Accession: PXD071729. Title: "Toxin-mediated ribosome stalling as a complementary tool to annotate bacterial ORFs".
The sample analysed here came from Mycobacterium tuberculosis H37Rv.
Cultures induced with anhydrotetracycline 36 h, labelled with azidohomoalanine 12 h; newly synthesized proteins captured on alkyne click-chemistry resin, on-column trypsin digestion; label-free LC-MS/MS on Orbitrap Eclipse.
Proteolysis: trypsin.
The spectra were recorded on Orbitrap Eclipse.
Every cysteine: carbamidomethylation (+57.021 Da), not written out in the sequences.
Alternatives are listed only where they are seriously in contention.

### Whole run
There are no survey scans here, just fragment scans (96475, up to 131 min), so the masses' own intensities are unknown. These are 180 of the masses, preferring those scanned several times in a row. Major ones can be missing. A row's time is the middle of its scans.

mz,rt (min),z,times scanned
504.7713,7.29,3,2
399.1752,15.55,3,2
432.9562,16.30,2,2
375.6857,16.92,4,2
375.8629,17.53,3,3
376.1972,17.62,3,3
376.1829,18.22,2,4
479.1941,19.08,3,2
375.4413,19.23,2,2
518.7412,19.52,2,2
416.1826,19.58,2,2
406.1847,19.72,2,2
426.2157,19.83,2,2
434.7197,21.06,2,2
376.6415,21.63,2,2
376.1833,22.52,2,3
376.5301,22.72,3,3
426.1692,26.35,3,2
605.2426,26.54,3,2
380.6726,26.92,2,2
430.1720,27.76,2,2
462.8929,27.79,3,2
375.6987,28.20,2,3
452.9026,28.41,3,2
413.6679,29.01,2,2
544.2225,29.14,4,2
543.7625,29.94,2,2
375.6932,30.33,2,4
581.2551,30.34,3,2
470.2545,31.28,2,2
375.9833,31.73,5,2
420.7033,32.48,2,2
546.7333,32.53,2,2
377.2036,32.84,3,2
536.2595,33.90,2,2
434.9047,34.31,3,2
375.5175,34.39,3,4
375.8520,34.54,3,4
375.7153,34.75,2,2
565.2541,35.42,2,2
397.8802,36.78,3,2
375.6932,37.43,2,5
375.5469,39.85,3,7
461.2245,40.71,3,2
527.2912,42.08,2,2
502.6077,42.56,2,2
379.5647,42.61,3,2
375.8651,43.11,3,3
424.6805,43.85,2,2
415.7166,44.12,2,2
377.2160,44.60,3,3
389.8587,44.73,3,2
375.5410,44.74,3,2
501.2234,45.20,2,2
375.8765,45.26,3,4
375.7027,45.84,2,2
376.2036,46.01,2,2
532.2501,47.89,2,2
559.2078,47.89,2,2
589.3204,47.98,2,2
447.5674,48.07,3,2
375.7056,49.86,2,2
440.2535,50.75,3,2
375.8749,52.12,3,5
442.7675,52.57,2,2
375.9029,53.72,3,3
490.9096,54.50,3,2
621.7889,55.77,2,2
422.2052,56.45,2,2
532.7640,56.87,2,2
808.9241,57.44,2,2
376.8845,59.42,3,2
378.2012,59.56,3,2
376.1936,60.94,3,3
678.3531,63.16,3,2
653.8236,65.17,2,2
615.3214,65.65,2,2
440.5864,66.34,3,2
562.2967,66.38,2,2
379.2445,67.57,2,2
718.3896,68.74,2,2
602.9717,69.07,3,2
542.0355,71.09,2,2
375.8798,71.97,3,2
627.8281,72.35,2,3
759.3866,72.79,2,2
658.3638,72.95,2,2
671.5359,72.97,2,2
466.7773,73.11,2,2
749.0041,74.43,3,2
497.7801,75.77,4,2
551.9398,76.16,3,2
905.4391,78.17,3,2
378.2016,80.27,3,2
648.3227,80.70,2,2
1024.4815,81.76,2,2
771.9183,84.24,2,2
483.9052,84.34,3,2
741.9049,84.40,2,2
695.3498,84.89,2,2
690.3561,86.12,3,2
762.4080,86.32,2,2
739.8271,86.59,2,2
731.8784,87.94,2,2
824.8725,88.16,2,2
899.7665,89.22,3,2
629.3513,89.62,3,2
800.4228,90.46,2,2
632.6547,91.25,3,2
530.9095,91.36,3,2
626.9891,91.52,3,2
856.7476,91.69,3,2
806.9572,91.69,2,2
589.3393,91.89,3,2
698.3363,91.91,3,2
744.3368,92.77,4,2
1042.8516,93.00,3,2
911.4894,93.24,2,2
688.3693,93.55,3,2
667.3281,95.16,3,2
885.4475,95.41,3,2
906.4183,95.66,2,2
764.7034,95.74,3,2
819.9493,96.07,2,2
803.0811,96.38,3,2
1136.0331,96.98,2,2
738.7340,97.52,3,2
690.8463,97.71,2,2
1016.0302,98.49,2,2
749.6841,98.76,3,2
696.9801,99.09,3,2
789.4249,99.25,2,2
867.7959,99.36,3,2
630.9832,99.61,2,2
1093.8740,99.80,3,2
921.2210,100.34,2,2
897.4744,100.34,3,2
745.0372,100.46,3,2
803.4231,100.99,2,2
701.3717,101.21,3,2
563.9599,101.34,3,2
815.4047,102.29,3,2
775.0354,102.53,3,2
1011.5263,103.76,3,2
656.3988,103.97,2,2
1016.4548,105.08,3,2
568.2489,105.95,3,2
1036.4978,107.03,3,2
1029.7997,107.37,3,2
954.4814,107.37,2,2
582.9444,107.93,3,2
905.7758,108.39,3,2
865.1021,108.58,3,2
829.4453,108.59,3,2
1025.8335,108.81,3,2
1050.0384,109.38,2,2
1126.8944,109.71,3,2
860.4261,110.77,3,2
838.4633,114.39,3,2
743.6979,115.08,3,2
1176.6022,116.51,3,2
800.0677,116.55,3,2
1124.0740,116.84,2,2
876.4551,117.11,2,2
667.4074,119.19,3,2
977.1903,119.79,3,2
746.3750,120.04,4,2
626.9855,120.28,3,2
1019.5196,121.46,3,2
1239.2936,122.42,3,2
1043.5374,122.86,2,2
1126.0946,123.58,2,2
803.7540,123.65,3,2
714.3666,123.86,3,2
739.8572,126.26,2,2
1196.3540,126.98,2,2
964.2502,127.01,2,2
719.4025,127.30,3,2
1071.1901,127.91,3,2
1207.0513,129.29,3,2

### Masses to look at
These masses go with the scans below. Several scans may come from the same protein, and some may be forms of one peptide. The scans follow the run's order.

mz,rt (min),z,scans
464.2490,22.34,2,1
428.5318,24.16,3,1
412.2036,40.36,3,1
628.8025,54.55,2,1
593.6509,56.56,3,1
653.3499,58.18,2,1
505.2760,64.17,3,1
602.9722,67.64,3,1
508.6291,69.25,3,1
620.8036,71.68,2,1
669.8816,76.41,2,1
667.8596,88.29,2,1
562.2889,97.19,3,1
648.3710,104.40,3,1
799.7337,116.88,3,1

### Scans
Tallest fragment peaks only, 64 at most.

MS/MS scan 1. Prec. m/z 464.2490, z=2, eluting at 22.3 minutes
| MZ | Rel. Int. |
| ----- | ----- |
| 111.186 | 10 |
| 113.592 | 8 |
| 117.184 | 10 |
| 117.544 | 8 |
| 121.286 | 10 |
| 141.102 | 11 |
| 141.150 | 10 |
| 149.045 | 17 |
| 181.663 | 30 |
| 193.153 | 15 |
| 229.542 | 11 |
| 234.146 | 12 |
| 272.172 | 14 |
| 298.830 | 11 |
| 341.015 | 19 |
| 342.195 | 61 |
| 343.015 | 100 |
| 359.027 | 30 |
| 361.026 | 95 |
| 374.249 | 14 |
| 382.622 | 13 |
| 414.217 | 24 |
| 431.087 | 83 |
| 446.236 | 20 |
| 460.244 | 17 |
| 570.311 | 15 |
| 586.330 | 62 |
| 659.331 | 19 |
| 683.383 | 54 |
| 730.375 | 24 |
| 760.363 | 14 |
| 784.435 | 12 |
Candidate: [Acetyl]-TTPPDKAR, probability 99%
Fragment annotation: 342.195 (y6²⁺), 374.249 (y3), 586.330 (y5), 683.383 (y6), 784.435 (y7)

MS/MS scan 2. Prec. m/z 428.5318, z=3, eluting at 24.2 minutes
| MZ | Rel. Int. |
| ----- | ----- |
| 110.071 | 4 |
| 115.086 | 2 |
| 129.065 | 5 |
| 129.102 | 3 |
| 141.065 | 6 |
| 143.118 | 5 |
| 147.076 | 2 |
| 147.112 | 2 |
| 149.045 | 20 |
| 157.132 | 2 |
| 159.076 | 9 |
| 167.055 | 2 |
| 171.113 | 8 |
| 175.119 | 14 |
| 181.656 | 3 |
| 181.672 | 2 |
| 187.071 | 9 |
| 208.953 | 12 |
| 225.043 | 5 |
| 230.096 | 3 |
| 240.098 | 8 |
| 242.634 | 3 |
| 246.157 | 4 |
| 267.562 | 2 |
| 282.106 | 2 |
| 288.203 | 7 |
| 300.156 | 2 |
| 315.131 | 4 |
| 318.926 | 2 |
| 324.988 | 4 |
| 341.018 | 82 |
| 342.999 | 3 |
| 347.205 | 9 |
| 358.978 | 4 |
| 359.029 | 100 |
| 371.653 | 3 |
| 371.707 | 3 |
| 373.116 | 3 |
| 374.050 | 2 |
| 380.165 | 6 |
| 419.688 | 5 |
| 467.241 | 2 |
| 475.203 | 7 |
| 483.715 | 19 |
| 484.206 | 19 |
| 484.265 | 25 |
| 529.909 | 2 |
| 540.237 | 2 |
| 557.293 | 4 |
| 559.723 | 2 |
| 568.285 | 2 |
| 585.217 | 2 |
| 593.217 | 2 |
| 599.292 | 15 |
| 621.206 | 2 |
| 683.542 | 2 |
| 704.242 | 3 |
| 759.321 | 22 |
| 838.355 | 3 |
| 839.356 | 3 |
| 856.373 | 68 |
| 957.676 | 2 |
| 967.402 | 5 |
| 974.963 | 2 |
Candidate: LGEQPCDHTAR, probability 99%
Fragment annotation: 110.071 (imm(H)), 143.118 (a2), 159.076 (int. GE-CO), 171.113 (b2), 175.119 (y1), 187.071 (int. GE), 242.634 (y4²⁺), 246.157 (y2), 300.156 (b3), 315.131 (int. GEQ), 347.205 (y3), 371.653 (y6-NH3²⁺), 373.116 (int. PCD), 380.165 (y6²⁺), 419.688 (y7-H2O²⁺), 467.241 (y4-NH3), 483.715 (y8-H2O²⁺), 484.206 (y8-NH3²⁺), 484.265 (y4), 599.292 (y5), 759.321 (y6), 838.355 (y7-H2O), 839.356 (y7-NH3), 856.373 (y7), 967.402 (y8-NH3)

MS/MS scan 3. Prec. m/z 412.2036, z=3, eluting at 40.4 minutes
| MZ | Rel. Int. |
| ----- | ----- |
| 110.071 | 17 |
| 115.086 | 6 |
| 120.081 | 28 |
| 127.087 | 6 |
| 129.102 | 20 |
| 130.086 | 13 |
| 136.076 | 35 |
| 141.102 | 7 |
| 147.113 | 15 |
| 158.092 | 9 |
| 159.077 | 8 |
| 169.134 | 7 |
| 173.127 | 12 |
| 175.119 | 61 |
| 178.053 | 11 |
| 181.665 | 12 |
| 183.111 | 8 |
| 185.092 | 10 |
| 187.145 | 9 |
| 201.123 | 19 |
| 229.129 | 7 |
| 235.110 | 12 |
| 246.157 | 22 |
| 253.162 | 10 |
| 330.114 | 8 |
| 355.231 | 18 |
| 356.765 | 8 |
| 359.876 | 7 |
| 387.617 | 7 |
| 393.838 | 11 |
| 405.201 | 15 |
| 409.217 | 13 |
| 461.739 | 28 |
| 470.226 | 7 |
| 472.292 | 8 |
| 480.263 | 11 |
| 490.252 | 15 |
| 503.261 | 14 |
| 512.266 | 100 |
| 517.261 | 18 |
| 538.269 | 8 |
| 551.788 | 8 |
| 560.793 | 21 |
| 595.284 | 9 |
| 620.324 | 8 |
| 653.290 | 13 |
Candidate: none found

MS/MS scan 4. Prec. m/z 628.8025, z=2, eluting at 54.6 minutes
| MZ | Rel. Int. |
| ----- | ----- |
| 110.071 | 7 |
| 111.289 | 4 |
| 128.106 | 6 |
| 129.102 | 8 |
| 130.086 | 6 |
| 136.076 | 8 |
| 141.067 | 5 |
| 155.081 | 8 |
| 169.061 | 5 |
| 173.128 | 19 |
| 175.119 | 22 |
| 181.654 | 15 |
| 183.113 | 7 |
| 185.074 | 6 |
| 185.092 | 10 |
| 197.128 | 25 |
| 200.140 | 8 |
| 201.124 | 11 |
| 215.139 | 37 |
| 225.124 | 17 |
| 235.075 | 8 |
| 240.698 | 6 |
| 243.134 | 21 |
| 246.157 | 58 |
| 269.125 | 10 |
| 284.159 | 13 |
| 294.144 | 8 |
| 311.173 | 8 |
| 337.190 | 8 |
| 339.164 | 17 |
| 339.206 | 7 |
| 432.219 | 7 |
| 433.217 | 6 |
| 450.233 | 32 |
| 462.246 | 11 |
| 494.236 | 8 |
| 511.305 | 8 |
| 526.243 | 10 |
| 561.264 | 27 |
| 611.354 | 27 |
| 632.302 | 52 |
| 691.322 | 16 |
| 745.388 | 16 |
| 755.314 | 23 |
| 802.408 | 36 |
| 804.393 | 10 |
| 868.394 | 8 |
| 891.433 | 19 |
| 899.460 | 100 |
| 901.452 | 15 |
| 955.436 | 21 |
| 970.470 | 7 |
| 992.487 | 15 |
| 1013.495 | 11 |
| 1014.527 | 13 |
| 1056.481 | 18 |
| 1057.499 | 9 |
Candidate: VTTSLNDM[Oxidation]GFR, probability 99%
Fragment annotation: 173.128 (a2), 175.119 (y1), 183.113 (b2-H2O), 201.124 (b2), 284.159 (b3-H2O), 462.246 (y4-CH4SO), 526.243 (y4), 755.314 (y6), 868.394 (y7), 891.433 (y8-CH4SO), 955.436 (y8), 992.487 (y9-CH4SO), 1056.481 (y9)
Another precursor seems to contribute: ELNPGLAEADAR, charge 2, m/z 628.32; its peaks: 243.134 (b2), 246.157 (y2), 432.219 (y4), 561.264 (y5), 632.302 (y6), 745.388 (y7), 802.408 (y8), 899.460 (y9)

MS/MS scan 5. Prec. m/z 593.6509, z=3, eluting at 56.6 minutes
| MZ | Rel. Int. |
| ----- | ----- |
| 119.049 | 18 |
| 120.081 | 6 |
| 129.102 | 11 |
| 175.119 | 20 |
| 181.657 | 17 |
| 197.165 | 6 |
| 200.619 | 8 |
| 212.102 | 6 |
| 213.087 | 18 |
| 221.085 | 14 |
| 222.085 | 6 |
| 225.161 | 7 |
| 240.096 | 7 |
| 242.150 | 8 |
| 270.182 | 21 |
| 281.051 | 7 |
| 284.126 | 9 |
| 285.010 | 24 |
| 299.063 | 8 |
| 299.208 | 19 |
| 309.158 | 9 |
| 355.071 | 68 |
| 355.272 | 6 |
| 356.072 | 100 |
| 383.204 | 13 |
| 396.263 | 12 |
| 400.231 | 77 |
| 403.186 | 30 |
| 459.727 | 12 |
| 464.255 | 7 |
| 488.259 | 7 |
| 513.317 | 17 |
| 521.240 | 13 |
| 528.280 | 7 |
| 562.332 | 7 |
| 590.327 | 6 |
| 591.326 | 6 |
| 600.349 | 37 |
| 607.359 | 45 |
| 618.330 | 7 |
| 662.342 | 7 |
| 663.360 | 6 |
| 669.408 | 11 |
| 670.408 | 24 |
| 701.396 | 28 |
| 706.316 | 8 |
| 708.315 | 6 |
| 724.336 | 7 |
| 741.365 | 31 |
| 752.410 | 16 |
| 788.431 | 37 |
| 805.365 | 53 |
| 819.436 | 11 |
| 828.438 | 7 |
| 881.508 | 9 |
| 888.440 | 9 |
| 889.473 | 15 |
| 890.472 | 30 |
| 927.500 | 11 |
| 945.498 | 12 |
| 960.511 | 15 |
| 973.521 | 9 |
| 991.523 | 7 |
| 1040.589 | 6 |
Candidate: KGLPPNPDATSTSLPGAR, probability 99%
Fragment annotation: 175.119 (y1), 200.619 (y4²⁺), 284.126 (int. PDA), 299.208 (b3), 309.158 (int. PPN), 383.204 (y4-NH3), 396.263 (b4), 400.231 (y4), 513.317 (y5), 521.240 (int. PPNPD), 590.327 (b6-NH3), 600.349 (y6), 607.359 (b6), 701.396 (y7), 788.431 (y8), 819.436 (b8), 889.473 (y9), 890.472 (b9), 960.511 (y10), 973.521 (b10-H2O), 991.523 (b10)

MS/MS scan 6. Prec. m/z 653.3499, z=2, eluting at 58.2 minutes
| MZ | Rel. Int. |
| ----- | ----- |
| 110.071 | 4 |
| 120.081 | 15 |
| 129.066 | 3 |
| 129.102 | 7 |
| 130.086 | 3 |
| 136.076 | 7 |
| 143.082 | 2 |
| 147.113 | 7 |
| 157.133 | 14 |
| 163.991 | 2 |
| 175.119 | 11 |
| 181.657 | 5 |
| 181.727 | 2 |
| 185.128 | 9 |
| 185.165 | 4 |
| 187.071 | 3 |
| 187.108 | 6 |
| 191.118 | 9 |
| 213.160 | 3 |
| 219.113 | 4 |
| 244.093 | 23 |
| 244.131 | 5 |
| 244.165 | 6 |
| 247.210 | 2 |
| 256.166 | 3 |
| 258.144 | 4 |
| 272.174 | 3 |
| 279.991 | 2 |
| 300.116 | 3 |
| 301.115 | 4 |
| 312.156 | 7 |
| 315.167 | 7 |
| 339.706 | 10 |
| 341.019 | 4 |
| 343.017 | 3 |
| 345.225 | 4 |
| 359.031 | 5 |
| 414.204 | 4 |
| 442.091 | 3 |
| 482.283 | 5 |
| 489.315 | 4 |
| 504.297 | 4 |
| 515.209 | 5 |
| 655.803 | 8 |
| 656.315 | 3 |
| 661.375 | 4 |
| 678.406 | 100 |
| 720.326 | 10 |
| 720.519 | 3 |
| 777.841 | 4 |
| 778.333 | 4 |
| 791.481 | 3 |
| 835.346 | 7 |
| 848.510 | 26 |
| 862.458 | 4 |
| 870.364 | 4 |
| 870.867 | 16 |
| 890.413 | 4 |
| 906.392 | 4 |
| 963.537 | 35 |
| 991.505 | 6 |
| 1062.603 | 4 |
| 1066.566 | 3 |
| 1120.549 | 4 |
Candidate: GADVDGIPVHAVR, probability 99%
Fragment annotation: 110.071 (imm(H)), 129.066 (b2), 175.119 (y1), 187.071 (int. AD), 244.093 (b3), 339.706 (y6²⁺), 345.225 (y3), 482.283 (y4), 504.297 (int. PVHAV), 515.209 (b6), 661.375 (y6-NH3), 678.406 (y6), 791.481 (y7), 848.510 (y8), 963.537 (y9), 1062.603 (y10)

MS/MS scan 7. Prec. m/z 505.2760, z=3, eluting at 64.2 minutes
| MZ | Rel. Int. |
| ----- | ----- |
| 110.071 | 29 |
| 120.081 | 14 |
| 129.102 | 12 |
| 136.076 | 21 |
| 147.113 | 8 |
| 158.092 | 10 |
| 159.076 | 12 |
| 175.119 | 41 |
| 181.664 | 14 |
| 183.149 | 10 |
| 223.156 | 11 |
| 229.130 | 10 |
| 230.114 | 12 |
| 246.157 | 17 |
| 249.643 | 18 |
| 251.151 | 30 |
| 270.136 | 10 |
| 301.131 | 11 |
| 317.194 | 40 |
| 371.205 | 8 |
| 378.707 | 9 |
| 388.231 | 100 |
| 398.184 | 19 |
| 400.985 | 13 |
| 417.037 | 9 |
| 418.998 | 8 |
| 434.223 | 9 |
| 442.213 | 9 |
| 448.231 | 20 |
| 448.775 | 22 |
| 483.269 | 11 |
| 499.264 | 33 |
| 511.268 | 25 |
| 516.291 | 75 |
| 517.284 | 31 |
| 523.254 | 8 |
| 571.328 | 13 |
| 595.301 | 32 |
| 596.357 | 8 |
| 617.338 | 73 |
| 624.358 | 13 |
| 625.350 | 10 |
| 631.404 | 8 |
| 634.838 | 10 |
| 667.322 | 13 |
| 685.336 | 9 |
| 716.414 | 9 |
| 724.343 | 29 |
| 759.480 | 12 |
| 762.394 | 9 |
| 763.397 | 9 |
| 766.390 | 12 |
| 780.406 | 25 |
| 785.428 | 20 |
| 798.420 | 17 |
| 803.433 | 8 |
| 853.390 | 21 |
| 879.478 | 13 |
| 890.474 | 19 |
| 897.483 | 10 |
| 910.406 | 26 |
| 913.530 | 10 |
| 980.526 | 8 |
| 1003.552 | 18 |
Candidate: LPYHLSSVTQAAAR, probability 99%
Fragment annotation: 110.071 (imm(H)), 136.076 (imm(Y)), 158.092 (y1-NH3), 175.119 (y1), 183.149 (a2), 223.156 (int. HL-CO), 229.130 (y2-NH3), 230.114 (int. TQ), 246.157 (y2), 251.151 (int. HL), 301.131 (int. YH), 317.194 (y3), 371.205 (y4-NH3), 388.231 (y4), 398.184 (int. PYH), 511.268 (b4), 516.291 (y5), 596.357 (a5), 617.338 (y6), 624.358 (b5), 634.838 (b12²⁺), 685.336 (int. PYHLSS), 716.414 (y7), 780.406 (b7-H2O), 785.428 (y8-H2O), 798.420 (b7), 803.433 (y8), 879.478 (b8-H2O), 890.474 (y9), 897.483 (b8), 980.526 (b9-H2O), 1003.552 (y10)
Another precursor seems to contribute: TGEEFSWR, charge 2, m/z 506.23; its peaks: 159.076 (b2), 448.231 (y3), 595.301 (y4), 724.343 (y5), 853.390 (y6), 910.406 (y7)

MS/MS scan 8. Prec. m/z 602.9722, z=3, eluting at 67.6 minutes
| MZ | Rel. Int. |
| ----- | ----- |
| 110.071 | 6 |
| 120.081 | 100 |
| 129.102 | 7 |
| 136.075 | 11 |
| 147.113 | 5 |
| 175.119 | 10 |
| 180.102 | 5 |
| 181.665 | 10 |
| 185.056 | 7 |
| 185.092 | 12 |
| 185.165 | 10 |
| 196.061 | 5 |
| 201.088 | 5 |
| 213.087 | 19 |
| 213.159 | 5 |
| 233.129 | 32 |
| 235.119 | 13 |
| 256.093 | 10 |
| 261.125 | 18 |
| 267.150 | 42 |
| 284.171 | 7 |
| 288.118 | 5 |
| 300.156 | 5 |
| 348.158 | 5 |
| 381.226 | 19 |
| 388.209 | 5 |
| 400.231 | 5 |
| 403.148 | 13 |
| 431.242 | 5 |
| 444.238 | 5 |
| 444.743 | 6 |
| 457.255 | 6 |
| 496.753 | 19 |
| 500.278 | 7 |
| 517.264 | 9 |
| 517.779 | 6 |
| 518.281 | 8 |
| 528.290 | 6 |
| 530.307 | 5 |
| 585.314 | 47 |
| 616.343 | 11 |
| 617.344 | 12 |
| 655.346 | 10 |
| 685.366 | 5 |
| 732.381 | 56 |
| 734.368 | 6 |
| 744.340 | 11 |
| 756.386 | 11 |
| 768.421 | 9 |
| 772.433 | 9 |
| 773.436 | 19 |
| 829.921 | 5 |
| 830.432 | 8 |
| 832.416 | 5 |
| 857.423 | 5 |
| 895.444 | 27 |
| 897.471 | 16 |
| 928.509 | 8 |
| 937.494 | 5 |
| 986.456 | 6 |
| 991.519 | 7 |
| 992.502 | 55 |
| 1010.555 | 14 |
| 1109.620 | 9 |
Candidate: FFDSAEVIELHHPHK with an M+1 precursor, probability 99%
Fragment annotation: 110.071 (imm(H)), 120.081 (imm(F)), 129.102 (y1-H2O), 147.113 (y1), 267.150 (a2), 284.171 (y2), 288.118 (int. SAE), 300.156 (int. AEV), 381.226 (y3), 388.209 (int. LHH), 403.148 (int. DSAE), 518.281 (y4), 655.346 (y5), 756.386 (y13²⁺), 768.421 (y6), 829.921 (y14²⁺), 897.471 (y7), 1010.555 (y8), 1109.620 (y9)

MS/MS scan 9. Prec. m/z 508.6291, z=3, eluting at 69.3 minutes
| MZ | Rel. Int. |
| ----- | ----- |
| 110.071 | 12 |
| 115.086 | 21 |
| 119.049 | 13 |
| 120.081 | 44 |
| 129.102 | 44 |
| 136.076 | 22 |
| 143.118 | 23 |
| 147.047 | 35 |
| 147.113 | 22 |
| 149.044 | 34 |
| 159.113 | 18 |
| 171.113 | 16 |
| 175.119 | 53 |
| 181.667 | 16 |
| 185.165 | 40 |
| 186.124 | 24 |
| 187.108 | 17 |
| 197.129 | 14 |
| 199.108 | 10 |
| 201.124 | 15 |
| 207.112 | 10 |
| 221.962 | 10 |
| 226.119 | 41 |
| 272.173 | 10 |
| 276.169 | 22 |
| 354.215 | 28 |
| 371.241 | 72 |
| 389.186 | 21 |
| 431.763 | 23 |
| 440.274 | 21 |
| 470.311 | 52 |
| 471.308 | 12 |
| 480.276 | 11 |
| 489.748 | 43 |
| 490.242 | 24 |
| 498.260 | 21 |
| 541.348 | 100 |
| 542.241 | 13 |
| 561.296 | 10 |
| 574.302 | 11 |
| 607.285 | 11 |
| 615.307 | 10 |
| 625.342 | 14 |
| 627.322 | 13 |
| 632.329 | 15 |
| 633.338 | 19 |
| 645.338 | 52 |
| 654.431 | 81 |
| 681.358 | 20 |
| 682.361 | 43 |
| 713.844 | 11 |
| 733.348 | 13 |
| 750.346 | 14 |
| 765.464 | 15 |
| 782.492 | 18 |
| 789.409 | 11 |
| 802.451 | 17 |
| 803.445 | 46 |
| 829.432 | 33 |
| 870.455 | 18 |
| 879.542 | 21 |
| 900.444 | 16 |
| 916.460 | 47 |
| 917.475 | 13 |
Candidate: GKAPYGAPQLAVPVR, probability 99%
Fragment annotation: 120.081 (b3-H2O²⁺), 136.076 (imm(Y)), 143.118 (int. AV-CO), 171.113 (int. AV), 175.119 (y1), 186.124 (b2), 197.129 (int. VP), 226.119 (int. PQ), 354.215 (b4), 371.241 (y3), 389.186 (int. APYG), 431.763 (y8-NH3²⁺), 440.274 (y8²⁺), 470.311 (y4), 541.348 (y5), 574.302 (b6), 627.322 (b7-H2O), 645.338 (b7), 654.431 (y6), 765.464 (y7-NH3), 782.492 (y7), 870.455 (b9), 879.542 (y8)

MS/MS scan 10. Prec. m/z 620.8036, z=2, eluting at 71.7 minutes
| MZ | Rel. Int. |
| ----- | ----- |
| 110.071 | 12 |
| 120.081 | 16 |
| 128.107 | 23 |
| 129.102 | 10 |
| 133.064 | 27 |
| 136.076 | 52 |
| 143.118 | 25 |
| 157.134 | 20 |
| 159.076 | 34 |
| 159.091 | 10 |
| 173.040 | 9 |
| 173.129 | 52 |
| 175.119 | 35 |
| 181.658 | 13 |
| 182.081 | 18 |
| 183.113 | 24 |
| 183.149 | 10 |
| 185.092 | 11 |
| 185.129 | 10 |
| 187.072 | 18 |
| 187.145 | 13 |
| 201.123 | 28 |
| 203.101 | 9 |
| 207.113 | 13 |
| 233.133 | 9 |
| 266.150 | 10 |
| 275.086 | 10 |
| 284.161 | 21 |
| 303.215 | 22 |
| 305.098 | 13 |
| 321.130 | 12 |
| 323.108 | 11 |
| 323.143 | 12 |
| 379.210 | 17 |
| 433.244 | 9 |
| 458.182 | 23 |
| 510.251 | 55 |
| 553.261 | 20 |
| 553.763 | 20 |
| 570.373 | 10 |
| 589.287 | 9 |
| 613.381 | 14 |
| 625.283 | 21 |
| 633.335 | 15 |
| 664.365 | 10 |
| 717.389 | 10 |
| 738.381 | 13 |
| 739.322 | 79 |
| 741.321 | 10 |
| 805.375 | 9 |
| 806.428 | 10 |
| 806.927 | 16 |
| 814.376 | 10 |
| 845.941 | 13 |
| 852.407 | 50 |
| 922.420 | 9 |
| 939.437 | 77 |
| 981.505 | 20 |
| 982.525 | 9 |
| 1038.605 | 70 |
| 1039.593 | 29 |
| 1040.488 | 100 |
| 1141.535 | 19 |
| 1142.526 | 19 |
Compared with scan 4, this peptide measures about 16.00 Da lighter. Shared peaks include scan 4's b2 and y1. Moved by the same mass: that scan's y4 to 510.251, y6 to 739.322, y7 to 852.407, y8 to 939.437, y9 to 1040.488.
Candidate: VTTSLNDMGFR, probability 99%
Fragment annotation: 120.081 (imm(F)), 173.129 (a2), 175.119 (y1), 183.113 (b2-H2O), 185.092 (int. TT-H2O), 201.123 (b2), 203.101 (int. TT), 284.161 (b3-H2O), 379.210 (y3), 510.251 (y4), 625.283 (y5), 739.322 (y6), 852.407 (y7), 922.420 (y8-NH3), 939.437 (y8), 1040.488 (y9), 1141.535 (y10)

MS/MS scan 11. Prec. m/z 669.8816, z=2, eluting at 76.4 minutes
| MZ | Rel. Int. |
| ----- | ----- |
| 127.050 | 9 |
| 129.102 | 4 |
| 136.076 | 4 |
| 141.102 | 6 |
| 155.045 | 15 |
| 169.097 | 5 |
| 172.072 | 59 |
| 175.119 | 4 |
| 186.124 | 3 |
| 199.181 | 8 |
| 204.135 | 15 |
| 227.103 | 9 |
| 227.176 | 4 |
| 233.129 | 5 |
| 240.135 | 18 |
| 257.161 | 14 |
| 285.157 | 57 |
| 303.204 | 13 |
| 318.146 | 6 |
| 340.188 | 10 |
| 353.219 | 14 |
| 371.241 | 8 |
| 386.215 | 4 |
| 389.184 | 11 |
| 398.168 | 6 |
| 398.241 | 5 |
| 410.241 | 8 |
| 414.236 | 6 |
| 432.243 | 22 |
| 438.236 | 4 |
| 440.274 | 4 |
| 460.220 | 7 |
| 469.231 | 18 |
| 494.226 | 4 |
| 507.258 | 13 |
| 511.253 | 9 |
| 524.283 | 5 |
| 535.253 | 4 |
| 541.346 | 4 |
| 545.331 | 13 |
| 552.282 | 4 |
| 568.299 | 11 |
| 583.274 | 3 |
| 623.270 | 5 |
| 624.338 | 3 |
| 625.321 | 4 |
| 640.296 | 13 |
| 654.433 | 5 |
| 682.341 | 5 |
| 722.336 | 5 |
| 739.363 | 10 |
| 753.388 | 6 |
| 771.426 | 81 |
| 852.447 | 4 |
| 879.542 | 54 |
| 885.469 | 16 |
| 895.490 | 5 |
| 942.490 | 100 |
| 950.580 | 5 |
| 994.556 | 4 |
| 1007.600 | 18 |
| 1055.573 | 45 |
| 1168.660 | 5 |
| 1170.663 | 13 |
Relative to scan 9, the neutral mass is about 185.12 Da lighter. Recurring here: that scan's y1, y3, y5, y6, y8 and y8²⁺. Shifted by that mass: that scan's b4 to 169.097 (b2 here), b6 to 389.184 (b4 here), b7 to 460.220 (b5 here).
Candidate: APYGAPQLAVPVR, probability 99%
Fragment annotation: 136.076 (imm(Y)), 141.102 (a2), 169.097 (b2), 175.119 (y1), 257.161 (y2-NH3), 371.241 (y3), 389.184 (b4), 440.274 (y8²⁺), 460.220 (b5), 541.346 (y5), 654.433 (y6), 879.542 (y8), 950.580 (y9), 1007.600 (y10), 1170.663 (y11)
Another precursor seems to contribute: GNLLGNPEIEVGK, charge 2, m/z 670.37; its peaks: 172.072 (b2), 204.135 (y2), 285.157 (b3), 303.204 (y3), 398.241 (b4), 432.243 (y4), 545.331 (y5), 771.426 (y7), 885.469 (y8), 942.490 (y9), 1055.573 (y10), 1168.660 (y11)

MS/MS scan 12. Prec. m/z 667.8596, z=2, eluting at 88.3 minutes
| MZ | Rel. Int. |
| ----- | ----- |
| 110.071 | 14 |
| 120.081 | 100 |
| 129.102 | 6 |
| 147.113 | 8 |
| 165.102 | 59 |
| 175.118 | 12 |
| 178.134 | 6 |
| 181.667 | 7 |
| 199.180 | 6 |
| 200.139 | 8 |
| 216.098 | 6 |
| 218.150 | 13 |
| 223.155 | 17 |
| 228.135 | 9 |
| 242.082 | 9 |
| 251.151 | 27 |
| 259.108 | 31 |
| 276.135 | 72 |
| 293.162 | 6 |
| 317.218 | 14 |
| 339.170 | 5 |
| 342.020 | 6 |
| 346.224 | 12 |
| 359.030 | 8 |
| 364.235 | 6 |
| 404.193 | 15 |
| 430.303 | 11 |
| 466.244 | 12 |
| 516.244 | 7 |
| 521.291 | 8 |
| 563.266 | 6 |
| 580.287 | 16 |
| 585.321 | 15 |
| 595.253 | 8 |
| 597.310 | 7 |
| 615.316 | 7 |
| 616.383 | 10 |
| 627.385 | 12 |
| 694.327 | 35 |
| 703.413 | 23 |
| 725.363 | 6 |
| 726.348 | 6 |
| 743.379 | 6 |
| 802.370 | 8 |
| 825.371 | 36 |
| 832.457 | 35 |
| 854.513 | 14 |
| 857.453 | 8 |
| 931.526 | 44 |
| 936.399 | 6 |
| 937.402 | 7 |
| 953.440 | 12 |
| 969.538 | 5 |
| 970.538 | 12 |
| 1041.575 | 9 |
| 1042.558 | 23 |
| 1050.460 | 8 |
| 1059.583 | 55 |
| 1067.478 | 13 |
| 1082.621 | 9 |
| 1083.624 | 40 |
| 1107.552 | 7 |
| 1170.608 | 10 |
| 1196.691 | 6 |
Candidate: FQQVESWLVAK, probability 99%
Fragment annotation: 120.081 (imm(F)), 129.102 (y1-H2O), 147.113 (y1), 200.139 (y2-H2O), 218.150 (y2), 228.135 (int. QV), 259.108 (b2-NH3), 276.135 (b2), 317.218 (y3), 404.193 (b3), 430.303 (y4), 516.244 (int. ESWL), 521.291 (y9-H2O²⁺), 585.321 (y10-H2O²⁺), 616.383 (y5), 703.413 (y6), 832.457 (y7), 931.526 (y8), 1041.575 (y9-H2O), 1042.558 (y9-NH3), 1059.583 (y9)

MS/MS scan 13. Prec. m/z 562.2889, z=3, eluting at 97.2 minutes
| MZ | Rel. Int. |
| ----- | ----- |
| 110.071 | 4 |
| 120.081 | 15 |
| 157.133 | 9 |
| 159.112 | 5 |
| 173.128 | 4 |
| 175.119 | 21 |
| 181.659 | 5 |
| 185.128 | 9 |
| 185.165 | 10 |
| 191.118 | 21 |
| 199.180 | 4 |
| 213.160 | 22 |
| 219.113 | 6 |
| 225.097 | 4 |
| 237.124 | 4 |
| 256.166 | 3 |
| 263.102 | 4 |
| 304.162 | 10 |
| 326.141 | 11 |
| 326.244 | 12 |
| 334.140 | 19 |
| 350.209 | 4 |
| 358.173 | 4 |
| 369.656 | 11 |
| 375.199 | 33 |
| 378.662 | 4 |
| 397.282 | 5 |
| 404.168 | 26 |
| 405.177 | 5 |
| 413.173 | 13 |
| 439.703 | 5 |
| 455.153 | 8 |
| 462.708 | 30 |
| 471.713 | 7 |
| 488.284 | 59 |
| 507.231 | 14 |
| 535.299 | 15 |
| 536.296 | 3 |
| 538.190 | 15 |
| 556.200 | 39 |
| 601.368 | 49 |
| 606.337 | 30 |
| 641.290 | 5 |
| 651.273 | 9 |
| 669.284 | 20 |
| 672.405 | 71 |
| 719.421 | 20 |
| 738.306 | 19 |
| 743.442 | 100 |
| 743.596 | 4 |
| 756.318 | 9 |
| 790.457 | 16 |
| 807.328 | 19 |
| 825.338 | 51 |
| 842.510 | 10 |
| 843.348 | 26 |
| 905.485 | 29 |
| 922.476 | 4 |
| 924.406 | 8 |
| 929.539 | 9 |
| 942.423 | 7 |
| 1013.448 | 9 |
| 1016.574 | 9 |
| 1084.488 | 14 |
Candidate: HSDDTLSSVAALIAER, probability 99%
Fragment annotation: 110.071 (imm(H)), 157.133 (int. AL-CO), 175.119 (y1), 185.128 (int. AL), 225.097 (b2), 256.166 (int. AAL), 304.162 (y2), 326.141 (b6-H2O²⁺), 358.173 (y3-NH3), 369.656 (b7-H2O²⁺), 375.199 (y3), 378.662 (b7²⁺), 413.173 (b8-H2O²⁺), 455.153 (b4), 462.708 (b9-H2O²⁺), 471.713 (b9²⁺), 488.284 (y4), 507.231 (b10²⁺), 538.190 (b5-H2O), 556.200 (b5), 601.368 (y5), 641.290 (a6), 651.273 (b6-H2O), 669.284 (b6), 672.405 (y6), 738.306 (b7-H2O), 743.442 (y7), 756.318 (b7), 825.338 (b8-H2O), 842.510 (y8), 843.348 (b8), 924.406 (b9-H2O), 929.539 (y9), 942.423 (b9), 1013.448 (b10), 1016.574 (y10), 1084.488 (b11)

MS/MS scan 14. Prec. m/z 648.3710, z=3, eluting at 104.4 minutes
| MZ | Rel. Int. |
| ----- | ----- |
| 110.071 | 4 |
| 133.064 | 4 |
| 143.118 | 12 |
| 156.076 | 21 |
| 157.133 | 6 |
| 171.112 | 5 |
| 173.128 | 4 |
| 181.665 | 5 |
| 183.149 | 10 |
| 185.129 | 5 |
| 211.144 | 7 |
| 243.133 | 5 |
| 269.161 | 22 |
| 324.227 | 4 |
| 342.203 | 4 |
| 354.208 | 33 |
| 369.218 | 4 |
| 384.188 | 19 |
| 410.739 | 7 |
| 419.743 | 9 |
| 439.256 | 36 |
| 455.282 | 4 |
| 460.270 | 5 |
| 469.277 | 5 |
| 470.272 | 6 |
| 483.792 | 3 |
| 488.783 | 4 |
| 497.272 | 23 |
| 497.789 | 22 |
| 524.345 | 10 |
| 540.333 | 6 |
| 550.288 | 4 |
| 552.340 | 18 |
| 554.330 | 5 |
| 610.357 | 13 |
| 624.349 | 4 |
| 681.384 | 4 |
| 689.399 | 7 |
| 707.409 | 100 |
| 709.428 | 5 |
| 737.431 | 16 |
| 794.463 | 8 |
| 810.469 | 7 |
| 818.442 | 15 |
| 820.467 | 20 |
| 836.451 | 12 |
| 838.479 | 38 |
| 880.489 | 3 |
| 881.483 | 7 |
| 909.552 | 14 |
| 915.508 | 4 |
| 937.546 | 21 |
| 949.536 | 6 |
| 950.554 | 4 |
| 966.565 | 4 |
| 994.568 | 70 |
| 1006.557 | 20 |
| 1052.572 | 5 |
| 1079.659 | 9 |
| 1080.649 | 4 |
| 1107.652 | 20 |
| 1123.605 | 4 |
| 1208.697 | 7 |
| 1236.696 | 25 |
Candidate: IAERPGLTVGLEPLLDLH, probability 99%
Fragment annotation: 110.071 (imm(H)), 143.118 (int. GL-CO), 156.076 (y1), 157.133 (a2), 171.112 (int. GL), 183.149 (int. PL-CO), 185.129 (b2), 211.144 (int. PL), 243.133 (int. LE), 269.161 (y2), 324.227 (int. PLL), 342.203 (int. LLD), 354.208 (y6²⁺), 369.218 (b7²⁺), 384.188 (y3), 410.739 (b8-H2O²⁺), 419.743 (b8²⁺), 439.256 (int. PLLD), 460.270 (b9-H2O²⁺), 469.277 (b9²⁺), 470.272 (b4), 488.783 (b10-H2O²⁺), 497.272 (y4), 497.789 (b10²⁺), 552.340 (int. PLLDL), 554.330 (b11²⁺), 610.357 (y5), 624.349 (b6), 689.399 (y6-H2O), 707.409 (y6), 737.431 (b7), 818.442 (y7-H2O), 820.467 (b8-H2O), 836.451 (y7), 838.479 (b8), 909.552 (a9), 915.508 (y17²⁺), 937.546 (b9), 949.536 (y8), 994.568 (b10), 1006.557 (y9), 1079.659 (a11), 1107.652 (b11), 1208.697 (a12), 1236.696 (b12)

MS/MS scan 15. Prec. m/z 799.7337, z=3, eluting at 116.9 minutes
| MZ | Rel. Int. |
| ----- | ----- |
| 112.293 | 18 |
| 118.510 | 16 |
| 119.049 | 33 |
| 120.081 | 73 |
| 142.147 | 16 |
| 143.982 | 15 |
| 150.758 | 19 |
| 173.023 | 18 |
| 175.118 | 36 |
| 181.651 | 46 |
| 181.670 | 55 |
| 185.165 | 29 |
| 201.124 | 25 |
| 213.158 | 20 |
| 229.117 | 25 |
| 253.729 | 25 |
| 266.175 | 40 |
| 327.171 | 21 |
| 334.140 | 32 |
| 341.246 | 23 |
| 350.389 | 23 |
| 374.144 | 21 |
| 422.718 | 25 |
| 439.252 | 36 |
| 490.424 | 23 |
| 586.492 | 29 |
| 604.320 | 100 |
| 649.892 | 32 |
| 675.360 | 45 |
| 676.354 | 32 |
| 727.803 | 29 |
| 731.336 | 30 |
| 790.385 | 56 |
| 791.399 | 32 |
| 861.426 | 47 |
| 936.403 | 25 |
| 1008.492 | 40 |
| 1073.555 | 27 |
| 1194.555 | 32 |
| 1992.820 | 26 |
Candidate: VIPSDANFVLFGEFADAPAAW[Trp->Kynurenin]R, probability 35% or other, probability 65%
Fragment annotation: 120.081 (imm(F)), 175.118 (y1), 185.165 (a2), 213.158 (b2), 334.140 (int. FGE), 604.320 (y5), 675.360 (y6), 790.385 (y7), 861.426 (y8), 1008.492 (y9), 1194.555 (y11)

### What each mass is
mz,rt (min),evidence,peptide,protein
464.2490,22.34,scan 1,[Acetyl]-TTPPDKAR,Rv2271
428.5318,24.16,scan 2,LGEQPCDHTAR,Rv2271
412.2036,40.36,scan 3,no label,-
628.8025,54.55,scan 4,VTTSLNDM[Oxidation]GFR,hisC
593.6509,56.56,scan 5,KGLPPNPDATSTSLPGAR,dapB
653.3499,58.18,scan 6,GADVDGIPVHAVR,dapB
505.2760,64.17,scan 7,LPYHLSSVTQAAAR,hisC
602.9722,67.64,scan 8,FFDSAEVIELHHPHK with an M+1 precursor,dapB
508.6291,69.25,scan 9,GKAPYGAPQLAVPVR,hisC
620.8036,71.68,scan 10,VTTSLNDMGFR,hisC
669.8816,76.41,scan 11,APYGAPQLAVPVR,hisC
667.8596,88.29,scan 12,FQQVESWLVAK,dapB
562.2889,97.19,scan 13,HSDDTLSSVAALIAER,hisC
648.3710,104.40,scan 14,IAERPGLTVGLEPLLDLH,dapB
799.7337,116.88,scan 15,VIPSDANFVLFGEFADAPAAW[Trp->Kynurenin]R (only a guess),"hisC, if the peptide is right"

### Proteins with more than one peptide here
- Scans 1 and 2: 2 peptides of Uncharacterized protein Rv2271 (Rv2271, P9WLF7). These scans cover residues 2-9 and 47-57 of its 99 residues.
- Scans 4, 7, 9, 10, 11 and 13: 5 peptides of Histidinol-phosphate aminotransferase (hisC, P9WML7). These scans cover residues 21-35, 259-272, 277-292 and 295-305 of its 380 residues. Scan 15 may belong here too.
- Scans 5, 6, 8, 12 and 14: 5 peptides of 4-hydroxy-tetrahydrodipicolinate reductase (dapB, P9WP23). These scans cover residues 84-94, 122-136, 156-186 and 228-245 of its 245 residues.